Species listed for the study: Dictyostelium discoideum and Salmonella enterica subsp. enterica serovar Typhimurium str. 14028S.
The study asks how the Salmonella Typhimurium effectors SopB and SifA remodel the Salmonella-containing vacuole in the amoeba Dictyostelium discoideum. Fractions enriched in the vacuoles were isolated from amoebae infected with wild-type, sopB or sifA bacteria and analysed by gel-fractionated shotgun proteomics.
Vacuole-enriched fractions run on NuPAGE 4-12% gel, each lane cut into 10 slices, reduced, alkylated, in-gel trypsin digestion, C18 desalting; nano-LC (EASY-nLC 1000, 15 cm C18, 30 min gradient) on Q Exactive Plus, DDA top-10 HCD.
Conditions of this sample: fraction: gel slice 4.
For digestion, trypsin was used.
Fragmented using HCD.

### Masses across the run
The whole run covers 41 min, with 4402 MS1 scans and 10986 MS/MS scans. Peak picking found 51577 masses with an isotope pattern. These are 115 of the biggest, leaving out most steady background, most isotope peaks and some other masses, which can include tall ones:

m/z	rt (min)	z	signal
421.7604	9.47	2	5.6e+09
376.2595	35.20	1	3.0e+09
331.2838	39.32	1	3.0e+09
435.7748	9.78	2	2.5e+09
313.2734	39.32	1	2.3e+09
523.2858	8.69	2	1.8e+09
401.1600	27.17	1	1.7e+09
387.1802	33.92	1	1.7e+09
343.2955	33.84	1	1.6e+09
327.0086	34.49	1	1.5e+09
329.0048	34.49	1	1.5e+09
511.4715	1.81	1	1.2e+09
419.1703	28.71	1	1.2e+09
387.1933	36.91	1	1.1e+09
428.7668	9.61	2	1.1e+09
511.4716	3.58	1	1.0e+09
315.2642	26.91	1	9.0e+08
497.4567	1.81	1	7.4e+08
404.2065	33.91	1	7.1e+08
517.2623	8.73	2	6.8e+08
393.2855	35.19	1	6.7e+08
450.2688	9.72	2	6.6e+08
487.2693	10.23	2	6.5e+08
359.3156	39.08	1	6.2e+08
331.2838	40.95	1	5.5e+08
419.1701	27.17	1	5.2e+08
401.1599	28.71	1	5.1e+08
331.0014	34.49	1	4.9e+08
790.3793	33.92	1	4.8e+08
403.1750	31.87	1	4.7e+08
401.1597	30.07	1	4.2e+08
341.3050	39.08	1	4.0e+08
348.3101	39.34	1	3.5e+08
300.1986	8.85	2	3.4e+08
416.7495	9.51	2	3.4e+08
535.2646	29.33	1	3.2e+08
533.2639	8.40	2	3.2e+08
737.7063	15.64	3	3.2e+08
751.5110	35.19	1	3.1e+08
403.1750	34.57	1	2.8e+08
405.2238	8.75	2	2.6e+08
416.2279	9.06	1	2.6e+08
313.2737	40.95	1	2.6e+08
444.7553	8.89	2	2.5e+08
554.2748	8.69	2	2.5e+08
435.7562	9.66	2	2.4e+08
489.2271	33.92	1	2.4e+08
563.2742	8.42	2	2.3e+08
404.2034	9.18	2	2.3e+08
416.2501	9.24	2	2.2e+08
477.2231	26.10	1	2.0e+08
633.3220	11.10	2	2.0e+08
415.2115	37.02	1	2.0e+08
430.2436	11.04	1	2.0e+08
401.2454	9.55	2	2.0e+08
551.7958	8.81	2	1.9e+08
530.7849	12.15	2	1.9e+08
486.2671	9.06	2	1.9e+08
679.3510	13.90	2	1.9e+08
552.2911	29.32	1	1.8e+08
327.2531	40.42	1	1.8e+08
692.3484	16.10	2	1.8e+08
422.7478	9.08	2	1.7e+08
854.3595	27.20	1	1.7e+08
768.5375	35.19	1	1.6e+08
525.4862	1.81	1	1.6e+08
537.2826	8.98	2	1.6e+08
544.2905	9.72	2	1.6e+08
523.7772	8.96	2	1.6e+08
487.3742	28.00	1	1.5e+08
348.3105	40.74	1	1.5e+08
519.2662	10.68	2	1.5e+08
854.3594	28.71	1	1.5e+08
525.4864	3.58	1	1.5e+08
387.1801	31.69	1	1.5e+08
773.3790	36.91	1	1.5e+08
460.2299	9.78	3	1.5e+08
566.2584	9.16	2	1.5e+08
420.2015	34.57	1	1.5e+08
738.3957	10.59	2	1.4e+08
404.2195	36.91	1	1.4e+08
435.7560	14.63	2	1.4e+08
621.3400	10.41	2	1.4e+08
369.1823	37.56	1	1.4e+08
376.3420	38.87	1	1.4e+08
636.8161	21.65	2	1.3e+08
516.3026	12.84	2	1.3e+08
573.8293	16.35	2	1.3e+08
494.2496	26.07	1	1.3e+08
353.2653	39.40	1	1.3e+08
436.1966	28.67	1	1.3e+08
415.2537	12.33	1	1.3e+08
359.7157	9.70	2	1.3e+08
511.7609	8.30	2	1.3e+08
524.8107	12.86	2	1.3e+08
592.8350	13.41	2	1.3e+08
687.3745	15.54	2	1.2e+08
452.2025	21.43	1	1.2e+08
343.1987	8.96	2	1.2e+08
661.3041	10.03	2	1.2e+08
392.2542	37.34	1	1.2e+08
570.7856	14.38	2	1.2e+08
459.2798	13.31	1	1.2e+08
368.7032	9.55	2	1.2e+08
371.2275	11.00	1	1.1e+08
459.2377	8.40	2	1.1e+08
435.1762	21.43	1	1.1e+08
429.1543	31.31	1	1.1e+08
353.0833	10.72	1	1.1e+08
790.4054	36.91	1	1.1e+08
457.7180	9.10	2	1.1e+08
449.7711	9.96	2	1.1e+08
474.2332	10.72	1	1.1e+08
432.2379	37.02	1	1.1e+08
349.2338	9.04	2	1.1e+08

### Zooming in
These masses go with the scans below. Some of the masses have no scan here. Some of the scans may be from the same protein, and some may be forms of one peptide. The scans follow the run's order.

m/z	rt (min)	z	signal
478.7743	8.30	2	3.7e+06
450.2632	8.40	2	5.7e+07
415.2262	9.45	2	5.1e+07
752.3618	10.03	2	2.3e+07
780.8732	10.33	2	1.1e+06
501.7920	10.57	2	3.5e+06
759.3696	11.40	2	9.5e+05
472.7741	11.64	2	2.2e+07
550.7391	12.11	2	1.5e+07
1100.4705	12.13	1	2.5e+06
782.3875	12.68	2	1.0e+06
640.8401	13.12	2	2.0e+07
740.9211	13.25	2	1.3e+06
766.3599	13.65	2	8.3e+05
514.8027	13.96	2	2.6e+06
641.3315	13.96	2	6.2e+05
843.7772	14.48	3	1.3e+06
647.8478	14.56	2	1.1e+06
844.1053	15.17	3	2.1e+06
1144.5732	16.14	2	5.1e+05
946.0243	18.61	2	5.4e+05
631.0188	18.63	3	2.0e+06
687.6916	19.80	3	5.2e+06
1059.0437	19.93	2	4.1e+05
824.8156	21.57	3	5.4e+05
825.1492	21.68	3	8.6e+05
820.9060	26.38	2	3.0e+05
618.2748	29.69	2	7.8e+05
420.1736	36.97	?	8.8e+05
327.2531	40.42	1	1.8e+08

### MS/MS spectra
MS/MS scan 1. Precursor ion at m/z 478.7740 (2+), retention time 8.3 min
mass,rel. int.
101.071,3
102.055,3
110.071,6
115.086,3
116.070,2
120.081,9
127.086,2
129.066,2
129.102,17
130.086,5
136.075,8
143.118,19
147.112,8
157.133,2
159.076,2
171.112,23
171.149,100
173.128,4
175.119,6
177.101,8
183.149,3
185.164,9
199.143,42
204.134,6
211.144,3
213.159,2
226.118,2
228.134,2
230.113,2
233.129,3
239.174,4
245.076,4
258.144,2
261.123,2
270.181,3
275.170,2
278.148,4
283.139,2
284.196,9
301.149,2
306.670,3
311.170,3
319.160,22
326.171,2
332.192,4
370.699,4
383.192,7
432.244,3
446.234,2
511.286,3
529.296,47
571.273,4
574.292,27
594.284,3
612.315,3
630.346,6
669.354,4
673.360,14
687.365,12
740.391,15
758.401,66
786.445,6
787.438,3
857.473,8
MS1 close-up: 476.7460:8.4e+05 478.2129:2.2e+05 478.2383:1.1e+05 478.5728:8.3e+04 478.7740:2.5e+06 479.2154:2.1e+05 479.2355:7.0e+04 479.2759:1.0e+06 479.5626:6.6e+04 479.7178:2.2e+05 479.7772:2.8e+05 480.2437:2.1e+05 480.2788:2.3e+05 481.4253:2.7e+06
Annotation: 147.112 [y1], 319.160 [y2], 432.244 [y3], 529.296 [y4], 630.346 [y5], 687.365 [y6], 758.401 [y7], 857.473 [y8], 199.143 [b2], 270.181 [b3], 129.102 [y1-H2O], 130.086 [y1-NH3], 301.149 [y2-H2O], 511.286 [y4-H2O], 306.670 [y5-H2O++], 669.354 [y6-H2O], 740.391 [y7-H2O], 370.699 [y7-H2O++], 171.149 [a2], 101.071 [internal AG-CO], 129.066 [internal AG], 143.118 [internal VA-CO], 159.076 [internal GT], 171.112 [internal VA], 183.149 [internal PL-CO], 211.144 [internal PL], 228.134 [internal VAG], 230.113 [internal AGT], 383.192 [internal PLD(cam)]
Best candidate: VVAGTPLD(cam)K
Conf.: 0.75
Could also be: none close
Source protein: formate--tetrahydrofolate ligase (fthS, Q54G53), if the peptide is right

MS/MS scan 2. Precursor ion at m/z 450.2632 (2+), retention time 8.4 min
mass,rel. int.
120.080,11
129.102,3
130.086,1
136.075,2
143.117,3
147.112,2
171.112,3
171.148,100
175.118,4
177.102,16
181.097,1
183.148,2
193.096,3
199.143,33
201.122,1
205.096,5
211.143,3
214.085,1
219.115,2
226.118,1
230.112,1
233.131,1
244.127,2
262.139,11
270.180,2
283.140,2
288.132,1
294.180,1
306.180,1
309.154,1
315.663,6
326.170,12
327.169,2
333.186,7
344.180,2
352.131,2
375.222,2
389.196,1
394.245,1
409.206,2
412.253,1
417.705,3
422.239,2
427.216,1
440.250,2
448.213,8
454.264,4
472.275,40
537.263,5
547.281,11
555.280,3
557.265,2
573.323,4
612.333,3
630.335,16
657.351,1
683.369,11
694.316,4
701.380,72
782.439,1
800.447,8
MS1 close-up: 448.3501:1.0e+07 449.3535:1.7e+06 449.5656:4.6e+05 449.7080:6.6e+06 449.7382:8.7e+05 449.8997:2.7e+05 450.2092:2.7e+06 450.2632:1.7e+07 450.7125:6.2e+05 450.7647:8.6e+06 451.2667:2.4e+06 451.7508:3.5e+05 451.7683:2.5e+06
Annotation: 147.112 [y1], 262.139 [y2], 375.222 [y3], 472.275 [y4], 573.323 [y5], 701.380 [y7], 800.447 [y8], 199.143 [b2], 270.180 [b3], 129.102 [y1-H2O], 130.086 [y1-NH3], 244.127 [y2-H2O], 454.264 [y4-H2O], 612.333 [y6-H2O], 683.369 [y7-H2O], 782.439 [y8-H2O], 171.148 [a2], 143.117 [internal VA-CO], 171.112 [internal VA], 183.148 [internal PL-CO], 211.143 [internal PL], 230.112 [internal AGT], 326.170 [internal PLD], 427.216 [internal TPLD]
Best candidate: VVAGTPLDK
Conf.: 0.99
Could also be: none close
Source protein: formate--tetrahydrofolate ligase (fthS, Q54G53)

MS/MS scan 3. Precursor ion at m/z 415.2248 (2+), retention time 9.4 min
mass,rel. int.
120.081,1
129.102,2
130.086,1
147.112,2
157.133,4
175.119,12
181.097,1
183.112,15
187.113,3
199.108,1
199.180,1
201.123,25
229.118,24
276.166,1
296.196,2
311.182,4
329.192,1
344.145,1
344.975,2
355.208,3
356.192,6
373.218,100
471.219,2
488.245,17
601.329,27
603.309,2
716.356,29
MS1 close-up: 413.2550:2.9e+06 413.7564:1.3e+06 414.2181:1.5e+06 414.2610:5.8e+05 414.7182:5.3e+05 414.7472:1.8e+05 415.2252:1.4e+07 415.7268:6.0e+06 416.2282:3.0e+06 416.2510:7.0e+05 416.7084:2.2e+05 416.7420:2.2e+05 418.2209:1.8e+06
Annotation: 175.119 [y1], 276.166 [y2], 373.218 [y3], 488.245 [y4], 601.329 [y5], 716.356 [y6], 229.118 [b2], 355.208 [y3-H2O], 356.192 [y3-NH3], 471.219 [y4-NH3], 201.123 [a2], 181.097 [internal PT-H2O], 199.108 [internal PT], 344.145 [internal DID]
Best candidate: LDIDPTR
Conf.: 0.99
Could also be: none close
Source protein: formate--tetrahydrofolate ligase (fthS, Q54G53)

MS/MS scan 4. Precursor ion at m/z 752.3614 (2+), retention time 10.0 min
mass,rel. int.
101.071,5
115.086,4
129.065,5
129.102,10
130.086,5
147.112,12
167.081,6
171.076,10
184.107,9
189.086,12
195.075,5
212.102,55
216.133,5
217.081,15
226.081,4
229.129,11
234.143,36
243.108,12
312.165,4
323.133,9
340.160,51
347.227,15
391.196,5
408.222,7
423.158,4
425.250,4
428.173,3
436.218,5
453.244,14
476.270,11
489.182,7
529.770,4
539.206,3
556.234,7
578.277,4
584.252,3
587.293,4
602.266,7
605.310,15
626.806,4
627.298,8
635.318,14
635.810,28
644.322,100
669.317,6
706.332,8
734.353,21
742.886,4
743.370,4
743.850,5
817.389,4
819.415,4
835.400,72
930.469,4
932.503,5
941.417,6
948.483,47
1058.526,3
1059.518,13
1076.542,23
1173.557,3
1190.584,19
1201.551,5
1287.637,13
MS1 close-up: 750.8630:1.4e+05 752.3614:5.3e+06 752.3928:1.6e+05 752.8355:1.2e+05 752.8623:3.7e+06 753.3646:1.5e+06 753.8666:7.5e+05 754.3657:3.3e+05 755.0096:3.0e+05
Annotation: 147.112 [y1], 234.143 [y2], 347.227 [y3], 476.270 [y4], 605.310 [y5], 734.353 [y6], 835.400 [y7], 948.483 [y8], 1076.542 [y9], 1190.584 [y10], 1287.637 [y11], 644.322 [y11++], 217.081 [b2], 428.173 [b4], 556.234 [b5], 669.317 [b6], 129.102 [y1-H2O], 130.086 [y1-NH3], 216.133 [y2-H2O], 817.389 [y7-H2O], 930.469 [y8-H2O], 1058.526 [y9-H2O], 1059.518 [y9-NH3], 529.770 [y9-H2O++], 1173.557 [y10-NH3], 635.318 [y11-H2O++], 635.810 [y11-NH3++], 539.206 [b5-NH3], 189.086 [a2], 743.850 [prec-NH3++], 184.107 [internal PN-CO], 212.102 [internal PN], 243.108 [internal NQ], 340.160 [internal PNQ], 453.244 [internal PNQL], 489.182 [internal TEEE], 101.071 [imm. Q]
Best candidate: TDPNQLTEEEISK
Conf.: 0.99
Could also be: none close
Source protein: formate--tetrahydrofolate ligase (fthS, Q54G53)

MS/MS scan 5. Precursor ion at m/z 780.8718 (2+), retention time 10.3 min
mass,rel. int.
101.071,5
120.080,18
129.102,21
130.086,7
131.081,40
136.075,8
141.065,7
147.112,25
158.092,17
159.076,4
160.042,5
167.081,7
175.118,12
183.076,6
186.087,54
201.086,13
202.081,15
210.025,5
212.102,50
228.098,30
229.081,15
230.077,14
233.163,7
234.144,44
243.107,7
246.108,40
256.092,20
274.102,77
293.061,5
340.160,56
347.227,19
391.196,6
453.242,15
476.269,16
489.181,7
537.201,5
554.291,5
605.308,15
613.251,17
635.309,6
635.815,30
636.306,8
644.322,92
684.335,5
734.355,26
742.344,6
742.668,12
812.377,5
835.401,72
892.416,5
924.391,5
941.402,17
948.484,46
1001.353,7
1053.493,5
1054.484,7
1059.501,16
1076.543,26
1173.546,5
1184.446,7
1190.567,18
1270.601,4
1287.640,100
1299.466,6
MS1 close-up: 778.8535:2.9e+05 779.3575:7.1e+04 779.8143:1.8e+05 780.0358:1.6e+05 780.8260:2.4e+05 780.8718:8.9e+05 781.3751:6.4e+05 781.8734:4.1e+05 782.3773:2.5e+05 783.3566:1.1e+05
Relative to scan 4, this peptide measures about 57.02 Da heavier. Shared peaks include scan 4's y4, y5, y6, y7, y8, y9, y11 and y11++. Shifted by that mass: that scan's b2 to 274.102, b5 to 613.251.
Annotation: 147.112 [y1], 234.144 [y2], 347.227 [y3], 476.269 [y4], 605.308 [y5], 734.355 [y6], 835.401 [y7], 948.484 [y8], 1076.543 [y9], 1287.640 [y11], 644.322 [y11++], 159.076 [b1], 274.102 [b2], 613.251 [b5], 129.102 [y1-H2O], 130.086 [y1-NH3], 1270.601 [y11-NH3], 635.815 [y11-NH3++], 256.092 [b2-H2O], 131.081 [a1], 246.108 [a2], 212.102 [internal PN], 243.107 [internal NQ], 340.160 [internal PNQ], 453.242 [internal PNQL], 489.181 [internal TEEE], 554.291 [internal PNQLT], 101.071 [imm. Q]
Best candidate: (cam)-TDPNQLTEEEISK
Conf.: 0.85
Could also be: none close
Source protein: formate--tetrahydrofolate ligase (fthS, Q54G53)

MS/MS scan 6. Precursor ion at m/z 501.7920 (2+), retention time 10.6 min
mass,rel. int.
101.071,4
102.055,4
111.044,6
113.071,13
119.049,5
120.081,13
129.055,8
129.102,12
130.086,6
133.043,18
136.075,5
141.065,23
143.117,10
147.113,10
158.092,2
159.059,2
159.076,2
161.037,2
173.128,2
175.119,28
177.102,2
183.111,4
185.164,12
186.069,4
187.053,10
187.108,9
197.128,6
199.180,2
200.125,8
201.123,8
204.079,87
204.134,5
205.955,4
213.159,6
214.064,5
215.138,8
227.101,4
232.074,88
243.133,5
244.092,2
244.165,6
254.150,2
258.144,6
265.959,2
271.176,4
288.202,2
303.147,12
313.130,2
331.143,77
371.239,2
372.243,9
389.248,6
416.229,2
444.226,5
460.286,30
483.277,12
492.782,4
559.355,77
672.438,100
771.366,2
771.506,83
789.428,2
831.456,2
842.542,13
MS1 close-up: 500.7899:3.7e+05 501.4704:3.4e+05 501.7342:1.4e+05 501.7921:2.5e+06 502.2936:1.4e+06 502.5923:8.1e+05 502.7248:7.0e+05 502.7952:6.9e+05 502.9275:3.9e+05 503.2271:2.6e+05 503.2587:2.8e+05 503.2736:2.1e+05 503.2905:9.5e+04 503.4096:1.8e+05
Annotation: 175.119 [y1], 288.202 [y2], 389.248 [y3], 460.286 [y4], 559.355 [y5], 672.438 [y6], 771.506 [y7], 842.542 [y8], 232.074 [b2], 331.143 [b3], 444.226 [b4], 158.092 [y1-NH3], 271.176 [y2-NH3], 371.239 [y3-H2O], 214.064 [b2-H2O], 313.130 [b3-H2O], 133.043 [a1], 204.079 [a2], 303.147 [a3], 416.229 [a4], 492.782 [prec-H2O++], 185.164 [internal VI-CO], 197.128 [internal TI-H2O], 213.159 [internal VI], 215.138 [internal TI]
Best candidate: C(cam)AVIVATIR
Conf.: 0.99
Could also be: none close
Source protein: formate--tetrahydrofolate ligase (fthS, Q54G53)

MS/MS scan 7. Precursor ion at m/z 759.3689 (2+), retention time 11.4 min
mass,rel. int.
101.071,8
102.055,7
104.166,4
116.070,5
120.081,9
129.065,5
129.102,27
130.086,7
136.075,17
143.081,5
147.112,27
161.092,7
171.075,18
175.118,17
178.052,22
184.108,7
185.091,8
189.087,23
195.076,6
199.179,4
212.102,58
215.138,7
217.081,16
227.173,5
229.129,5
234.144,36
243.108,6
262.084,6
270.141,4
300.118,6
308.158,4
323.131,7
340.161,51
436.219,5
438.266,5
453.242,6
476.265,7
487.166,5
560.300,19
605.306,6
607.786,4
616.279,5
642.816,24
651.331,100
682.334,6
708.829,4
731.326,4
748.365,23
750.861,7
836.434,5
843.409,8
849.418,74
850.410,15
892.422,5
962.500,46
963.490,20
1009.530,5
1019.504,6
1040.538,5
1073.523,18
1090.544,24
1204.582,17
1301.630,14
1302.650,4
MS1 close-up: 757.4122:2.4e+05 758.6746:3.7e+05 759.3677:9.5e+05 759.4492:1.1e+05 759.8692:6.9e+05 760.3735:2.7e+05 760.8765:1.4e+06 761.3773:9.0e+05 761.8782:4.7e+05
Against scan 4, this peptide measures about 14.02 Da heavier. Shared peaks include scan 4's b2, y1, y2, y4 and y5. Shifted by that mass: that scan's y6 to 748.365, y7 to 849.418, y8 to 962.500, y9 to 1090.544, y10 to 1204.582.
Annotation: 147.112 [y1], 234.144 [y2], 476.265 [y4], 605.306 [y5], 748.365 [y6], 849.418 [y7], 962.500 [y8], 1090.544 [y9], 1204.582 [y10], 1301.630 [y11], 651.331 [y11++], 708.829 [y12++], 217.081 [b2], 129.102 [y1-H2O], 130.086 [y1-NH3], 1073.523 [y9-NH3], 642.816 [y11-NH3++], 189.087 [a2], 750.861 [prec-NH3++], 184.108 [internal PN-CO], 212.102 [internal PN], 215.138 [internal LT], 243.108 [internal NQ], 340.161 [internal PNQ], 453.242 [internal PNQL], 101.071 [imm. Q], 102.055 [imm. E]
Best candidate: TDPNQLTE(me)EEISK
Conf.: 0.80
Could also be: TDPNQLTEE(me)EISK (0.10)
The fragments leave the site open.
Source protein: formate--tetrahydrofolate ligase (fthS, Q54G53)

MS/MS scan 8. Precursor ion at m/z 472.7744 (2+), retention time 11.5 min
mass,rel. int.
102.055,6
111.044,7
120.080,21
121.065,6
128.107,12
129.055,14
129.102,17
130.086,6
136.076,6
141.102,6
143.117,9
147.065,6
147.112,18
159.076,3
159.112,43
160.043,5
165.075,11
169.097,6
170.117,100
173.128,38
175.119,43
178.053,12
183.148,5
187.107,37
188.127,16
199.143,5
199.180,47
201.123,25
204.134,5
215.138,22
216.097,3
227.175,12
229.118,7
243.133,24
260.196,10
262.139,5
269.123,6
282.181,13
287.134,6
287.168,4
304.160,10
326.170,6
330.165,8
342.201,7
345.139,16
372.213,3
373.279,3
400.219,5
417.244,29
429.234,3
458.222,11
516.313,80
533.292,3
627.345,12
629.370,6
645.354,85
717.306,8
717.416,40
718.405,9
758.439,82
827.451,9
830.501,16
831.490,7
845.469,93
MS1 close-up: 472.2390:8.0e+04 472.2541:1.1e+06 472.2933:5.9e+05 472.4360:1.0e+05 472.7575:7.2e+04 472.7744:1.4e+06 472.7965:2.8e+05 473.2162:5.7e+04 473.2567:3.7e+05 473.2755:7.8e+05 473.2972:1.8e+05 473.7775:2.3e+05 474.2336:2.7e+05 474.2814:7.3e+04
Annotation: 175.119 [y1], 304.160 [y2], 417.244 [y3], 516.313 [y4], 645.354 [y5], 758.439 [y6], 845.469 [y7], 187.107 [b2], 429.234 [b4], 287.134 [y2-NH3], 400.219 [y3-NH3], 627.345 [y5-H2O], 169.097 [b2-H2O], 282.181 [b3-H2O], 159.112 [a2], 173.128 [internal SL-CO], 201.123 [internal SL], 215.138 [internal LE-CO], 229.118 [internal EV], 243.133 [internal LE], 330.165 [internal SLE], 342.201 [internal LEV], 102.055 [imm. E]
Best candidate: VSLEVIER
Conf.: 0.99
Could also be: none close
Source protein: formate--tetrahydrofolate ligase (fthS, Q54G53)

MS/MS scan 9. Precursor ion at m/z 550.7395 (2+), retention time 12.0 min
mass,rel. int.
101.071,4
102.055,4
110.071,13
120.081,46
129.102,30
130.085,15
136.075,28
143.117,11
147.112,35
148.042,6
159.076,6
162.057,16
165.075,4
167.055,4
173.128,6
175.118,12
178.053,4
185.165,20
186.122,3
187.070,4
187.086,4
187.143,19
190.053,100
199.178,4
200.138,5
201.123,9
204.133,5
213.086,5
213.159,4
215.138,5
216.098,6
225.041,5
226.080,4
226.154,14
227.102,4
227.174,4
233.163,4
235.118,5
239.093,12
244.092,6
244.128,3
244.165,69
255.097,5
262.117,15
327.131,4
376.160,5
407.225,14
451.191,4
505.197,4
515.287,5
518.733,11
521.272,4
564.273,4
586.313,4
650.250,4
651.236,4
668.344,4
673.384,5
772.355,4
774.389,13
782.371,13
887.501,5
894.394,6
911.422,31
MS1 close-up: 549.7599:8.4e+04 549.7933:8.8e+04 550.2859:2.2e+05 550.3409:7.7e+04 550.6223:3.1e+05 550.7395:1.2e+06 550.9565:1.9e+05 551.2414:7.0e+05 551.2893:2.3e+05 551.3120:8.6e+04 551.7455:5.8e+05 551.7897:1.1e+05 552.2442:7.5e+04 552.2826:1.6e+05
Annotation: 147.112 [y1], 244.165 [y2], 407.225 [y3], 521.272 [y4], 668.344 [y5], 782.371 [y6], 911.422 [y7], 190.053 [b1], 129.102 [y1-H2O], 130.085 [y1-NH3], 226.154 [y2-H2O], 894.394 [y7-NH3], 255.097 [b2-CH4SO], 162.057 [a1], 216.098 [internal EN-CO], 226.080 [internal EN-H2O], 244.092 [internal EN], 262.117 [internal NF], 376.160 [internal NFN], 102.055 [imm. E], 120.081 [imm. F], 136.075 [imm. Y]
Best candidate: (ac)-M(ox)ENFNYPK
Conf.: 0.99
Could also be: none close
Source protein: formate--tetrahydrofolate ligase (fthS, Q54G53)

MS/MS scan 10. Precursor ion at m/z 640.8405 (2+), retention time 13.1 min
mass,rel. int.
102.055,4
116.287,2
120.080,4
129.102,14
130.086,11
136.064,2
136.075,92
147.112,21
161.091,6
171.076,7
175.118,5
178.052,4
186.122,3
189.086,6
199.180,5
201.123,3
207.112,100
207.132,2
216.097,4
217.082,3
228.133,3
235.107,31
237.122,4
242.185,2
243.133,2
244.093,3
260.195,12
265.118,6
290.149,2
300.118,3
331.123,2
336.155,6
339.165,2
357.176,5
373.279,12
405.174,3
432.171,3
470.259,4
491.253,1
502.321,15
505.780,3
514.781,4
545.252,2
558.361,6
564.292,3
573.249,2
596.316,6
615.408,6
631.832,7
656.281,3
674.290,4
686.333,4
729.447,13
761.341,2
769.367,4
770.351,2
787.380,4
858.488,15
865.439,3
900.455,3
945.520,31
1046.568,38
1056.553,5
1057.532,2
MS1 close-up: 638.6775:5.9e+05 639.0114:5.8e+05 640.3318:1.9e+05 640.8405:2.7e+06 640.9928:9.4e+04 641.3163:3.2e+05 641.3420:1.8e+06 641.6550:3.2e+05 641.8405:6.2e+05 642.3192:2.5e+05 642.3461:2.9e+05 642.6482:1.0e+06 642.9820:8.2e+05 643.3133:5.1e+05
Annotation: 147.112 [y1], 260.195 [y2], 373.279 [y3], 502.321 [y4], 615.408 [y5], 729.447 [y6], 858.488 [y7], 945.520 [y8], 1046.568 [y9], 235.107 [b2], 336.155 [b3], 129.102 [y1-H2O], 130.086 [y1-NH3], 242.185 [y2-H2O], 514.781 [y9-H2O++], 596.316 [y10-H2O++], 405.174 [b4-H2O], 761.341 [b7-H2O], 207.112 [a2], 631.832 [prec-H2O++], 161.091 [internal TS-CO], 171.076 [internal TS-H2O], 189.086 [internal TS], 216.097 [internal EN-CO], 217.082 [internal SE], 228.133 [internal NI], 237.122 [internal YT-CO], 243.133 [internal IE], 244.093 [internal EN], 265.118 [internal YT], 331.123 [internal SEN], 339.165 [internal ENI-H2O], 357.176 [internal ENI], 432.171 [internal TSEN], 470.259 [internal NIEL], 102.055 [imm. E], 136.075 [imm. Y]
Best candidate: AYTSENIELLK
Conf.: 0.99
Could also be: none close
Source protein: formate--tetrahydrofolate ligase (fthS, Q54G53)

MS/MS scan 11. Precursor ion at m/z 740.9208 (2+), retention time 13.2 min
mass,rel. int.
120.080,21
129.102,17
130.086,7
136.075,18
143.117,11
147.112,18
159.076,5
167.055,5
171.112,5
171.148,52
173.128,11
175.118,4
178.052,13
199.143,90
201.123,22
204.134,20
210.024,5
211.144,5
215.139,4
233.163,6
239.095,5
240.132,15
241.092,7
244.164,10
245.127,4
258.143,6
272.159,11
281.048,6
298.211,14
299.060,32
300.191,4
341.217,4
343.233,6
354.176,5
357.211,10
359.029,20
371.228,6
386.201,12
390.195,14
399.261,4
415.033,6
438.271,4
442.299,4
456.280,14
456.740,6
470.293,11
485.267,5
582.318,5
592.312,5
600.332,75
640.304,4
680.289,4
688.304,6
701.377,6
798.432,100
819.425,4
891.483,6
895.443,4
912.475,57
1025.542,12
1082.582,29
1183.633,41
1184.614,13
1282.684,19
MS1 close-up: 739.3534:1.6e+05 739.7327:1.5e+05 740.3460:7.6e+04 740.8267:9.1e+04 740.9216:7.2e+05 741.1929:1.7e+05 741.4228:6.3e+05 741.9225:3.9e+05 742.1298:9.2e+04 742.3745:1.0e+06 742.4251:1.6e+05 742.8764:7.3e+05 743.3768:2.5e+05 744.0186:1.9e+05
Annotation: 147.112 [y1], 204.134 [y2], 390.195 [y4], 600.332 [y6], 701.377 [y7], 798.432 [y8], 912.475 [y9], 456.740 [y9++], 1025.542 [y10], 1082.582 [y11], 1183.633 [y12], 592.312 [y12++], 1282.684 [y13], 199.143 [b2], 298.211 [b3], 399.261 [b4], 456.280 [b5], 129.102 [y1-H2O], 130.086 [y1-NH3], 485.267 [y5-H2O], 582.318 [y6-H2O], 895.443 [y9-NH3], 438.271 [b5-H2O], 171.148 [a2], 143.117 [internal GI-CO], 159.076 [internal TG], 171.112 [internal GI], 173.128 [internal VT-CO], 201.123 [internal VT], 211.144 [internal PL], 240.132 [internal VTG-H2O], 258.143 [internal VTG], 272.159 [internal TGI], 300.191 [internal VVT], 357.211 [internal VVTG], 371.228 [internal VTGI], 386.201 [internal TGIN]
Best candidate: VVVTGINPTPLGEGK
Conf.: 0.99
Could also be: none close
Source protein: formate--tetrahydrofolate ligase (fthS, Q54G53)

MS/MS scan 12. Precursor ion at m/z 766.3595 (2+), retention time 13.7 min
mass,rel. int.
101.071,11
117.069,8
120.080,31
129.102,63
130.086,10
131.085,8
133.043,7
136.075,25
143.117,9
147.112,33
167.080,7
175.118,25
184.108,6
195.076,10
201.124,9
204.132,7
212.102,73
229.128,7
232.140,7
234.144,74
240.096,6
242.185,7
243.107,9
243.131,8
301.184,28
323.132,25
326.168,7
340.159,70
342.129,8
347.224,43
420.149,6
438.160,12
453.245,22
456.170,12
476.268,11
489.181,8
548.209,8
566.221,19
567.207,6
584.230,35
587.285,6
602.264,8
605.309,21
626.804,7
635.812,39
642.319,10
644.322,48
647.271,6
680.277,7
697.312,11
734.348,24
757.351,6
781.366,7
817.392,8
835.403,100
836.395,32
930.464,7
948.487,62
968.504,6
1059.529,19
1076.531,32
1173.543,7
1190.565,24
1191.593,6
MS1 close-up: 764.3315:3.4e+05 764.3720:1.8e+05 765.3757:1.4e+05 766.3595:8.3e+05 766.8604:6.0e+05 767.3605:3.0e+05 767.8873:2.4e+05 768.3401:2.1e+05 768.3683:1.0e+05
Relative to scan 4, the neutral mass is about 28.00 Da heavier. Recurring here: that scan's y4, y5, y6, y7, y8, y9, y10 and y11++. Moved by the same mass: that scan's b4 to 456.170, b5 to 584.230, b6 to 697.312.
Annotation: 147.112 [y1], 234.144 [y2], 347.224 [y3], 476.268 [y4], 605.309 [y5], 734.348 [y6], 835.403 [y7], 948.487 [y8], 1076.531 [y9], 1190.565 [y10], 644.322 [y11++], 342.129 [b3], 456.170 [b4], 584.230 [b5], 697.312 [b6], 129.102 [y1-H2O], 130.086 [y1-NH3], 817.392 [y7-H2O], 930.464 [y8-H2O], 1059.529 [y9-NH3], 1173.543 [y10-NH3], 587.285 [y10-NH3++], 635.812 [y11-NH3++], 438.160 [b4-H2O], 566.221 [b5-H2O], 567.207 [b5-NH3], 680.277 [b6-NH3], 757.351 [prec-H2O++], 184.108 [internal PN-CO], 201.124 [internal IS], 212.102 [internal PN], 243.107 [internal NQ], 243.131 [internal EI], 340.159 [internal PNQ], 453.245 [internal PNQL], 489.181 [internal TEEE], 101.071 [imm. Q]
Best candidate: (fo)-TDPNQLTEEEISK
Conf.: 0.70
Could also be: T(fo)DPNQLTEEEISK (0.15)
The fragments leave the site open.
Source protein: formate--tetrahydrofolate ligase (fthS, Q54G53)

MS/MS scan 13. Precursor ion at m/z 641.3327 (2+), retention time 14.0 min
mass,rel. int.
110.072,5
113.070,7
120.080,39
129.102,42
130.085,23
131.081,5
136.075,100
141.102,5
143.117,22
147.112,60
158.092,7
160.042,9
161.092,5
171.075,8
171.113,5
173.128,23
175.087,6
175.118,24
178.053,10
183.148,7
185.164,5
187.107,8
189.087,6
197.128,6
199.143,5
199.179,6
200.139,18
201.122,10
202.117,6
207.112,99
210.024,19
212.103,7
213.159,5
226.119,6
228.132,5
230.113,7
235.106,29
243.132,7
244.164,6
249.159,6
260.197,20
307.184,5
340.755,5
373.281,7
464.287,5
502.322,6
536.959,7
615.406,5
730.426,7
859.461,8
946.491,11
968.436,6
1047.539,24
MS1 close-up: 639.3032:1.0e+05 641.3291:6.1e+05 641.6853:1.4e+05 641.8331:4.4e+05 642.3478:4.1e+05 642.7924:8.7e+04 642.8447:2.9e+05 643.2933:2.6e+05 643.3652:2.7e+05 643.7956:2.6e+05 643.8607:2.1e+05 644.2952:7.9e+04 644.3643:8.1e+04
Against scan 10, this peptide measures about 0.98 Da heavier. Shared peaks include scan 10's b2, y1, y2, y3, y4 and y5. Moved by the same mass: that scan's y6 to 730.426, y7 to 859.461, y8 to 946.491, y9 to 1047.539.
Annotation: 147.112 [y1], 260.197 [y2], 373.281 [y3], 502.322 [y4], 615.406 [y5], 730.426 [y6], 859.461 [y7], 946.491 [y8], 1047.539 [y9], 235.106 [b2], 129.102 [y1-H2O], 130.085 [y1-NH3], 207.112 [a2], 161.092 [internal TS-CO], 171.075 [internal TS-H2O], 189.087 [internal TS], 243.132 [internal IE], 136.075 [imm. Y]
Best candidate: AYTSEN(deam)IELLK
Conf.: 0.99
Could also be: none close
Source protein: formate--tetrahydrofolate ligase (fthS, Q54G53)

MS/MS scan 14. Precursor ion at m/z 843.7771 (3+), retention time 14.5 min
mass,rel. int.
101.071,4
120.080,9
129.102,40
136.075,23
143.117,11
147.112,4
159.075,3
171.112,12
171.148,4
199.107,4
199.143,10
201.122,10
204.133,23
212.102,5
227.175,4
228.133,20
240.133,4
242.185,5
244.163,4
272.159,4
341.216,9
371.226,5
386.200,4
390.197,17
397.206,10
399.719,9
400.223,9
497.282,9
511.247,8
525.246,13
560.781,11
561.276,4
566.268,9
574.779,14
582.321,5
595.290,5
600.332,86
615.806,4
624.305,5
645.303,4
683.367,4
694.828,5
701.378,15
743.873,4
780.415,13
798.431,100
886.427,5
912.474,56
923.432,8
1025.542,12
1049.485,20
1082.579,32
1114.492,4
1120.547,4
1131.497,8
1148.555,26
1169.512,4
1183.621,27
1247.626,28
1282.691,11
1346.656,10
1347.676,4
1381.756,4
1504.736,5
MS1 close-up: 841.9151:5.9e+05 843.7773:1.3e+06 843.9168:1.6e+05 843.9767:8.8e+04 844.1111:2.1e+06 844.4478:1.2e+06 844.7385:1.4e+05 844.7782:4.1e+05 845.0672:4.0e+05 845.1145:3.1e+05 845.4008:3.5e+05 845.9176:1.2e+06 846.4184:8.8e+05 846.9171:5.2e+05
Against scan 11, the neutral mass is about 1048.48 Da heavier. Recurring here: scan 11's y4, y6, y7, y8, y9, y11, y12 and y13. Moved by the same mass: that scan's b2 to 1247.626 (b11 here).
Annotation: 147.112 [y1], 204.133 [y2], 390.197 [y4], 600.332 [y6], 701.378 [y7], 798.431 [y8], 399.719 [y8++], 912.474 [y9], 1082.579 [y11], 1183.621 [y12], 1282.691 [y13], 1381.756 [y14], 242.185 [b2], 371.226 [b3], 886.427 [b8], 1049.485 [b9], 525.246 [b9++], 1148.555 [b10], 574.779 [b10++], 1247.626 [b11], 129.102 [y1-H2O], 582.321 [y6-H2O], 683.367 [y7-H2O], 780.415 [y8-H2O], 566.268 [b10-NH3++], 615.806 [b11-NH3++], 743.873 [b14-H2O++], 143.117 [internal GI-CO], 159.075 [internal TG], 171.112 [internal GI], 171.148 [internal VV-CO], 199.107 [internal PT], 199.143 [internal VV], 201.122 [internal VT], 212.102 [internal NP], 228.133 [internal IN], 272.159 [internal TGI], 386.200 [internal TGIN], 397.206 [internal PLGE], 136.075 [imm. Y]
Best candidate: LKETENGNYVVVTGINPTPLGEGK
Conf.: 0.99
Could also be: none close
Source protein: formate--tetrahydrofolate ligase (fthS, Q54G53)

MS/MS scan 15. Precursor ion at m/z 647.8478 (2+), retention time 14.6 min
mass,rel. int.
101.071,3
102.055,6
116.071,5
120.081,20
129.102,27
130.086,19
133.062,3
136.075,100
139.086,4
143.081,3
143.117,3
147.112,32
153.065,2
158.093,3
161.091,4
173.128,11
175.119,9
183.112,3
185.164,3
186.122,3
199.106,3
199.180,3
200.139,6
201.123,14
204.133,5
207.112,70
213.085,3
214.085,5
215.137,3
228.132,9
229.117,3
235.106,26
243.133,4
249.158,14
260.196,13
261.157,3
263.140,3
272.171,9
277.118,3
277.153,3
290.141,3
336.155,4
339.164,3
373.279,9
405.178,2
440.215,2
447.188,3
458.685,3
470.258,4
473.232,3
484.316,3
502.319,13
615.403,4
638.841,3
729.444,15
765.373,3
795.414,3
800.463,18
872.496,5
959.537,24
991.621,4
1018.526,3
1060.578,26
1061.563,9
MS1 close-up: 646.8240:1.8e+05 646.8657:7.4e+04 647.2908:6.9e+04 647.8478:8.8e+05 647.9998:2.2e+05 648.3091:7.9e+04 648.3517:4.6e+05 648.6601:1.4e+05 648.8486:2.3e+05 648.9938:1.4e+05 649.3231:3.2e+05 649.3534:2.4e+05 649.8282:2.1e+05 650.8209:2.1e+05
Relative to scan 10, the neutral mass is about 14.01 Da heavier. Shared peaks include scan 10's b2, b3, y1, y2, y3, y4, y5 and y6. Moved by the same mass: scan 10's y7 to 872.496, y8 to 959.537, y9 to 1060.578.
Annotation: 147.112 [y1], 260.196 [y2], 373.279 [y3], 502.319 [y4], 615.403 [y5], 729.444 [y6], 872.496 [y7], 959.537 [y8], 1060.578 [y9], 235.106 [b2], 336.155 [b3], 129.102 [y1-H2O], 130.086 [y1-NH3], 484.316 [y4-H2O], 405.178 [b4-H2O], 207.112 [a2], 638.841 [prec-H2O++], 200.139 [internal NI-CO], 215.137 [internal IE-CO], 228.132 [internal NI], 243.133 [internal IE], 470.258 [internal NIEL], 102.055 [imm. E], 136.075 [imm. Y]
Best candidate: AYTSE(me)NIELLK
Conf.: 0.90
Could also be: none close
Source protein: formate--tetrahydrofolate ligase (fthS, Q54G53)

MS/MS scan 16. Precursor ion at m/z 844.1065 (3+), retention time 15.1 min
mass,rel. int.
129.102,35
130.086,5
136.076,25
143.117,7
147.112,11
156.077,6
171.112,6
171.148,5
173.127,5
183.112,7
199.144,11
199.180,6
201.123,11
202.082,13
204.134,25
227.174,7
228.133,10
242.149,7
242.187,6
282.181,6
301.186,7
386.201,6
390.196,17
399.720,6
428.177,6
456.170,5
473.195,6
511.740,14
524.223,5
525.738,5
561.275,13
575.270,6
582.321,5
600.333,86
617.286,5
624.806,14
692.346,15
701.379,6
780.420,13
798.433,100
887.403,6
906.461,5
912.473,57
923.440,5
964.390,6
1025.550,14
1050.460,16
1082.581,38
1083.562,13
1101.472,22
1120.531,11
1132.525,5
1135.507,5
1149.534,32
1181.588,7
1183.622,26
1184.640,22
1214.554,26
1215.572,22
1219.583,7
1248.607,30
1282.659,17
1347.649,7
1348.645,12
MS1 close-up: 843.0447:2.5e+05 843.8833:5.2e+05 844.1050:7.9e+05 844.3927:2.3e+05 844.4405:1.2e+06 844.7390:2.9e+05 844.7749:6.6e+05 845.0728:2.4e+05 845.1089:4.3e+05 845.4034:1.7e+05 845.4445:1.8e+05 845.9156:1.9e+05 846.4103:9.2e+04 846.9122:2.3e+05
Compared with scan 14, the neutral mass is about 0.99 Da heavier. The peaks in common include scan 14's y4, y6, y7, y8, y8++, y9, y11 and y12. Shifted by that mass, divided by the ion's charge: that scan's b8 to 887.403, b9 to 1050.460, b9++ to 525.738, b10 to 1149.534, b10++ to 575.270.
Annotation: 147.112 [y1], 204.134 [y2], 390.196 [y4], 600.333 [y6], 701.379 [y7], 798.433 [y8], 399.720 [y8++], 912.473 [y9], 1025.550 [y10], 1082.581 [y11], 1183.622 [y12], 242.187 [b2], 887.403 [b8], 1050.460 [b9], 525.738 [b9++], 1149.534 [b10], 575.270 [b10++], 1248.607 [b11], 624.806 [b11++], 129.102 [y1-H2O], 130.086 [y1-NH3], 582.321 [y6-H2O], 780.420 [y8-H2O], 906.461 [b17-H2O++], 143.117 [internal GI-CO], 171.112 [internal GI], 171.148 [internal VV-CO], 173.127 [internal VT-CO], 183.112 [internal VT-H2O], 199.144 [internal VV], 201.123 [internal VT], 228.133 [internal IN], 386.201 [internal TGIN], 136.076 [imm. Y]
Best candidate: LKETEN(deam)GNYVVVTGINPTPLGEGK
Conf.: 0.80
Could also be: LKETENGN(deam)YVVVTGINPTPLGEGK (0.15)
The fragments leave the site open.
Source protein: formate--tetrahydrofolate ligase (fthS, Q54G53)

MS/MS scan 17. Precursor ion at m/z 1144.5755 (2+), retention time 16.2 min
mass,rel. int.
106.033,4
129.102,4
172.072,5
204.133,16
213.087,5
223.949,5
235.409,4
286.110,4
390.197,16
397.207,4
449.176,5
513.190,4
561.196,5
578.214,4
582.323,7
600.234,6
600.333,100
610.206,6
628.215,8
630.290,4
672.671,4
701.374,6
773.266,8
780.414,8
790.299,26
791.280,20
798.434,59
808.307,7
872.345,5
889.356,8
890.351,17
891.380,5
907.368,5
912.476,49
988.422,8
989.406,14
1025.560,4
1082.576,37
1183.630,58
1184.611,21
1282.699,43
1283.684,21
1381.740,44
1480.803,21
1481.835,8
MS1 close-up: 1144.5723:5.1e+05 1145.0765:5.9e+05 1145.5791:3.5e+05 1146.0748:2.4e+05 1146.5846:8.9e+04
Against scan 14, the neutral mass is about 241.17 Da lighter. The peaks in common include that scan's y4, y6, y7, y8, y9, y11, y12 and y13. Shifted by that mass: scan 14's b9 to 808.307 (b7 here), b10 to 907.368 (b8 here).
Annotation: 204.133 [y2], 390.197 [y4], 600.333 [y6], 701.374 [y7], 798.434 [y8], 912.476 [y9], 1025.560 [y10], 1082.576 [y11], 1183.630 [y12], 1282.699 [y13], 808.307 [b7], 907.368 [b8], 129.102 [y1-H2O], 582.323 [y6-H2O], 780.414 [y8-H2O], 213.087 [b2-H2O], 513.190 [b5-H2O], 628.215 [b6-NH3], 790.299 [b7-H2O], 791.280 [b7-NH3], 889.356 [b8-H2O], 890.351 [b8-NH3], 988.422 [b9-H2O], 989.406 [b9-NH3], 172.072 [internal NG], 397.207 [internal PLGE], 449.176 [internal NGNY]
Best candidate: ETENGNYVVVTGINPTPLGEGK
Conf.: 0.99
Could also be: none close
Source protein: formate--tetrahydrofolate ligase (fthS, Q54G53)

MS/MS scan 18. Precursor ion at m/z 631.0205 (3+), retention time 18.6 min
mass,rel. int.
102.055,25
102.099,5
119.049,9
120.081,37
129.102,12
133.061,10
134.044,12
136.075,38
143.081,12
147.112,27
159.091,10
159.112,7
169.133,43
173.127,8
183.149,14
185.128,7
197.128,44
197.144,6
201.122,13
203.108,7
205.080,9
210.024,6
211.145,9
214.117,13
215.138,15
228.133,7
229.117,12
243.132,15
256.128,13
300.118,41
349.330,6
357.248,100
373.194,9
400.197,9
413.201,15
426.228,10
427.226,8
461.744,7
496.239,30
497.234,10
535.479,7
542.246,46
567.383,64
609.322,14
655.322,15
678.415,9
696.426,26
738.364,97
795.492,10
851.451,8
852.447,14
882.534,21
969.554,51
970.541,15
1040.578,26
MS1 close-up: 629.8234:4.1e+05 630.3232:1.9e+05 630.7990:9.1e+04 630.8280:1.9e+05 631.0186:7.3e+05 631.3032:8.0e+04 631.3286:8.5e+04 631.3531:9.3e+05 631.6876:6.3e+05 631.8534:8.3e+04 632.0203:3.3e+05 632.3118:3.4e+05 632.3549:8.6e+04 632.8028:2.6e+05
Annotation: 147.112 [y1], 357.248 [y3], 567.383 [y5], 696.426 [y6], 795.492 [y7], 882.534 [y8], 969.554 [y9], 197.128 [b2], 496.239 [b5], 609.322 [b6], 738.364 [b7], 851.451 [b8], 129.102 [y1-H2O], 678.415 [y6-H2O], 169.133 [a2], 183.149 [internal PL-CO], 185.128 [internal IA], 201.122 [internal DI-CO], 211.145 [internal PL], 215.138 [internal IE-CO], 229.117 [internal DI], 243.132 [internal IE], 300.118 [internal PSD], 413.201 [internal PSDI], 542.246 [internal PSDIE], 655.322 [internal PSDIEI], 102.055 [imm. E]
Best candidate: PVPSDIEIASSVEPLPIK
Conf.: 0.99
Could also be: none close
Source protein: formate--tetrahydrofolate ligase (fthS, Q54G53)

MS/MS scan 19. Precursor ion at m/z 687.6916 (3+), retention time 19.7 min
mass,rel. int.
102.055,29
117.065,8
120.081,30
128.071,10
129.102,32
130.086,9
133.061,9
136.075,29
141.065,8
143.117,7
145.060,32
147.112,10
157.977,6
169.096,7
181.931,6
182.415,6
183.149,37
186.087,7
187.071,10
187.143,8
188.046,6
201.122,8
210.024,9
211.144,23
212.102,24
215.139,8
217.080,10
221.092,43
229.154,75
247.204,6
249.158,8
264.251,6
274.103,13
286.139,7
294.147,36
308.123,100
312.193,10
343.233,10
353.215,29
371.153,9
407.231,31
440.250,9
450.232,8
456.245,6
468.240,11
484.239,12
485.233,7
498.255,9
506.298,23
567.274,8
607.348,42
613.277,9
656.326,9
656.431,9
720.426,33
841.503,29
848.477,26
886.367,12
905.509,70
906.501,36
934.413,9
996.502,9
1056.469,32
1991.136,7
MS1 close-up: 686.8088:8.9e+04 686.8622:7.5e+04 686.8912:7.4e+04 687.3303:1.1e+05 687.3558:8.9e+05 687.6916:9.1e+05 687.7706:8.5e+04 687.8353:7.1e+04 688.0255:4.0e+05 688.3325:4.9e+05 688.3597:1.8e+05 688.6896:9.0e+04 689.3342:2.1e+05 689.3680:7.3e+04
Annotation: 147.112 [y1], 294.147 [y2], 407.231 [y3], 506.298 [y4], 607.348 [y5], 720.426 [y6], 848.477 [y8], 905.509 [y9], 145.060 [b2], 274.103 [b3], 371.153 [b4], 484.239 [b5], 656.326 [b7], 886.367 [b9], 1056.469 [b11], 129.102 [y1-H2O], 130.086 [y1-NH3], 343.233 [y3-CH4SO], 656.431 [y6-CH4SO], 567.274 [b6-H2O], 117.065 [a2], 456.245 [a5], 186.087 [internal GGA], 286.139 [internal DLG], 312.193 [internal PIT], 498.255 [internal PITAD], 613.277 [internal PITADD], 102.055 [imm. E]
Best candidate: SGEPITADDLGVGGALTVLM(ox)K with an M+1 precursor
Conf.: 0.99
Could also be: none close
Source protein: formate--tetrahydrofolate ligase (fthS, Q54G53)

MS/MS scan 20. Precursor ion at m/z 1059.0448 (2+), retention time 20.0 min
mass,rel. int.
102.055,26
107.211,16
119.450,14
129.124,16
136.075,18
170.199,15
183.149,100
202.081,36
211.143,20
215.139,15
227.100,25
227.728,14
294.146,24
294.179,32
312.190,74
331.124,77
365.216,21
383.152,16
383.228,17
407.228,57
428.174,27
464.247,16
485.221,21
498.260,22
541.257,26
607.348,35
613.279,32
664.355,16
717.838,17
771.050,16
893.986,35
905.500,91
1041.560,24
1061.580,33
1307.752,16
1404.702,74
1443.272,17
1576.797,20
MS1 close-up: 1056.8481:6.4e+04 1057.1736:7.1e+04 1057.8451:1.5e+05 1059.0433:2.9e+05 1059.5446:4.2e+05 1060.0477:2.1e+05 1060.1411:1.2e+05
Annotation: 294.146 [y2], 407.228 [y3], 607.348 [y5], 905.500 [y9], 1061.580 [y11], 1404.702 [y14], 1576.797 [y16], 893.986 [y18++], 202.081 [b2], 331.124 [b3], 428.174 [b4], 541.257 [b5], 294.179 [internal PIT-H2O], 312.190 [internal PIT], 383.228 [internal PITA], 613.279 [internal PITADD], 102.055 [imm. E]
Best candidate: (cam)-SGEPITADDLGVGGALTVLM(ox)K
Conf.: 0.40
Could also be: none close
Source protein: formate--tetrahydrofolate ligase (fthS, Q54G53), if the peptide is right

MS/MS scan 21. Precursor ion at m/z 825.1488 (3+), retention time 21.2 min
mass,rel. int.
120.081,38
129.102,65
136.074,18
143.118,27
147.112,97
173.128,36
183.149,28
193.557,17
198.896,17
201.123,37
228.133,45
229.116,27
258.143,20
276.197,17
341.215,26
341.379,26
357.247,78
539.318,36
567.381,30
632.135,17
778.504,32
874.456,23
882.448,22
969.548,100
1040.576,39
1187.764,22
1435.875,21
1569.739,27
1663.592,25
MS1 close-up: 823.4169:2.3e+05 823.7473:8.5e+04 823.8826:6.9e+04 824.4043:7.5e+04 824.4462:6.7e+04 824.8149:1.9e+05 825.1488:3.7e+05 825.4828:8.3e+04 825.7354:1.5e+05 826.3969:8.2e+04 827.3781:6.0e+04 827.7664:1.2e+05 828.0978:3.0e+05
Annotation: 147.112 [y1], 357.247 [y3], 567.381 [y5], 969.548 [y9], 228.133 [b2], 341.215 [b3], 539.318 [b10++], 129.102 [y1-H2O], 201.123 [internal DI-CO], 229.116 [internal DI]
Best candidate: LNLIKPVPSDIEIASSVEPLPIK with an M+1 precursor
Conf.: 0.90
Could also be: none close
Source protein: formate--tetrahydrofolate ligase (fthS, Q54G53)

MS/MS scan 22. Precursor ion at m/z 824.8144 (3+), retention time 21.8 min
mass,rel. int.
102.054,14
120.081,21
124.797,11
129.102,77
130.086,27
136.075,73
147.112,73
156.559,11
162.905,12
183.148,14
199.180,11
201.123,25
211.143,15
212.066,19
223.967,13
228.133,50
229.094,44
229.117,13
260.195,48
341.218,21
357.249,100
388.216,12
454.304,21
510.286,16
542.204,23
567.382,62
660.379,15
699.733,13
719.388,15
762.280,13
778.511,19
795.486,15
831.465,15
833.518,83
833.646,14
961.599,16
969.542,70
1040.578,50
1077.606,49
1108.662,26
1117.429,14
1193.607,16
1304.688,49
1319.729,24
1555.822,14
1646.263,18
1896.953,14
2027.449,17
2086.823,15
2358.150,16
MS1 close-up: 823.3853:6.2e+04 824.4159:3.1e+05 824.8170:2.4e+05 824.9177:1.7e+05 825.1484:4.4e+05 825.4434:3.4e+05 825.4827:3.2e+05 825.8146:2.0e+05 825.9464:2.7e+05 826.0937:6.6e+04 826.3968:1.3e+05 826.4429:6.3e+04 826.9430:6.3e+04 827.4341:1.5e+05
Compared with scan 18, the neutral mass is about 581.38 Da heavier. Shared peaks include that scan's y1, y3, y5 and y7. Moved by the same mass: that scan's b2 to 778.511 (b7 here).
Annotation: 147.112 [y1], 260.195 [y2], 357.249 [y3], 567.382 [y5], 795.486 [y7], 1040.578 [y10], 228.133 [b2], 341.218 [b3], 454.304 [b4], 778.511 [b7], 660.379 [b12++], 129.102 [y1-H2O], 130.086 [y1-NH3], 102.054 [imm. E]
Best candidate: LNLIKPVPSDIEIASSVEPLPIK
Conf.: 0.99
Could also be: none close
Source protein: formate--tetrahydrofolate ligase (fthS, Q54G53)

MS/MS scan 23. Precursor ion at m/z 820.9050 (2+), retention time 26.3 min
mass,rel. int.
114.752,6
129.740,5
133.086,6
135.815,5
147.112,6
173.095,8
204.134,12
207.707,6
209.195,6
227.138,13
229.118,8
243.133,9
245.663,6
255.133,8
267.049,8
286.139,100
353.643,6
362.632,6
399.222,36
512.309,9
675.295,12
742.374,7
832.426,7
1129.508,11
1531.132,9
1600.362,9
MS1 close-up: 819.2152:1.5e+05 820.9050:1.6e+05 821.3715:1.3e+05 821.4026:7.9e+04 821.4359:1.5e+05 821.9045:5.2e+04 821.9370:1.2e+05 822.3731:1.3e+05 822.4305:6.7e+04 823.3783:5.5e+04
Annotation: 147.112 [y1], 204.134 [y2], 742.374 [y6], 1129.508 [y9], 229.118 [b2], 286.139 [b3], 399.222 [b4], 512.309 [b5], 243.133 [internal LE]
Best candidate: (fo)-SIGLLEEEIDFYGK
Conf.: 0.85
Could also be: none close
Source protein: formate--tetrahydrofolate ligase (fthS, Q54G53)

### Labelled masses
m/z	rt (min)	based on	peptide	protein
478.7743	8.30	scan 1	VVAGTPLD(cam)K (uncertain)	fthS, if the peptide is right
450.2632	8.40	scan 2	VVAGTPLDK	fthS
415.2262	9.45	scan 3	LDIDPTR	fthS
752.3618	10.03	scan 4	TDPNQLTEEEISK	fthS
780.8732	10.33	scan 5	(cam)-TDPNQLTEEEISK	fthS
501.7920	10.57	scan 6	C(cam)AVIVATIR	fthS
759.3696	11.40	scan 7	TDPNQLTE(me)EEISK (site uncertain)	fthS
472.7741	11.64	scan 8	VSLEVIER	fthS
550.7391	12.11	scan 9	(ac)-M(ox)ENFNYPK	fthS
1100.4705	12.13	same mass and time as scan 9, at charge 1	(ac)-M(ox)ENFNYPK	fthS
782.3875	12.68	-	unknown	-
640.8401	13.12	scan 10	AYTSENIELLK	fthS
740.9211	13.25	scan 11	VVVTGINPTPLGEGK	fthS
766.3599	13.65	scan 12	(fo)-TDPNQLTEEEISK (site uncertain)	fthS
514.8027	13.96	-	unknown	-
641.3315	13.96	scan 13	AYTSEN(deam)IELLK	fthS
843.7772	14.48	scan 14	LKETENGNYVVVTGINPTPLGEGK	fthS
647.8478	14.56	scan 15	AYTSE(me)NIELLK	fthS
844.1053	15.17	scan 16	LKETEN(deam)GNYVVVTGINPTPLGEGK (site uncertain)	fthS
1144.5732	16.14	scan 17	ETENGNYVVVTGINPTPLGEGK	fthS
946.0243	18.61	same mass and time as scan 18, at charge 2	PVPSDIEIASSVEPLPIK	fthS
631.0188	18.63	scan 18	PVPSDIEIASSVEPLPIK	fthS
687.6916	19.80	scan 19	SGEPITADDLGVGGALTVLM(ox)K with an M+1 precursor	fthS
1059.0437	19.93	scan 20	(cam)-SGEPITADDLGVGGALTVLM(ox)K (only a guess)	fthS, if the peptide is right
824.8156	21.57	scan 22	LNLIKPVPSDIEIASSVEPLPIK	fthS
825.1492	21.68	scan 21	LNLIKPVPSDIEIASSVEPLPIK with an M+1 precursor	fthS
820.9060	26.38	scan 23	(fo)-SIGLLEEEIDFYGK	fthS
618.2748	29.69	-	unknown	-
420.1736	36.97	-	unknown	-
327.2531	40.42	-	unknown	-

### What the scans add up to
- Scans 2, 3, 4, 5, 6, 7, 8, 9, 10, 11, 12, 13, 14, 15, 16, 17, 18, 19, 21, 22 and 23: 14 peptides of formate--tetrahydrofolate ligase (fthS, Q54G53). These scans cover residues 1-31, 36-49, 54-85, 206-218, 222-228, 297-317, 395-403 and 414-433 of its 638 residues. Scans 1 and 20 may belong here too.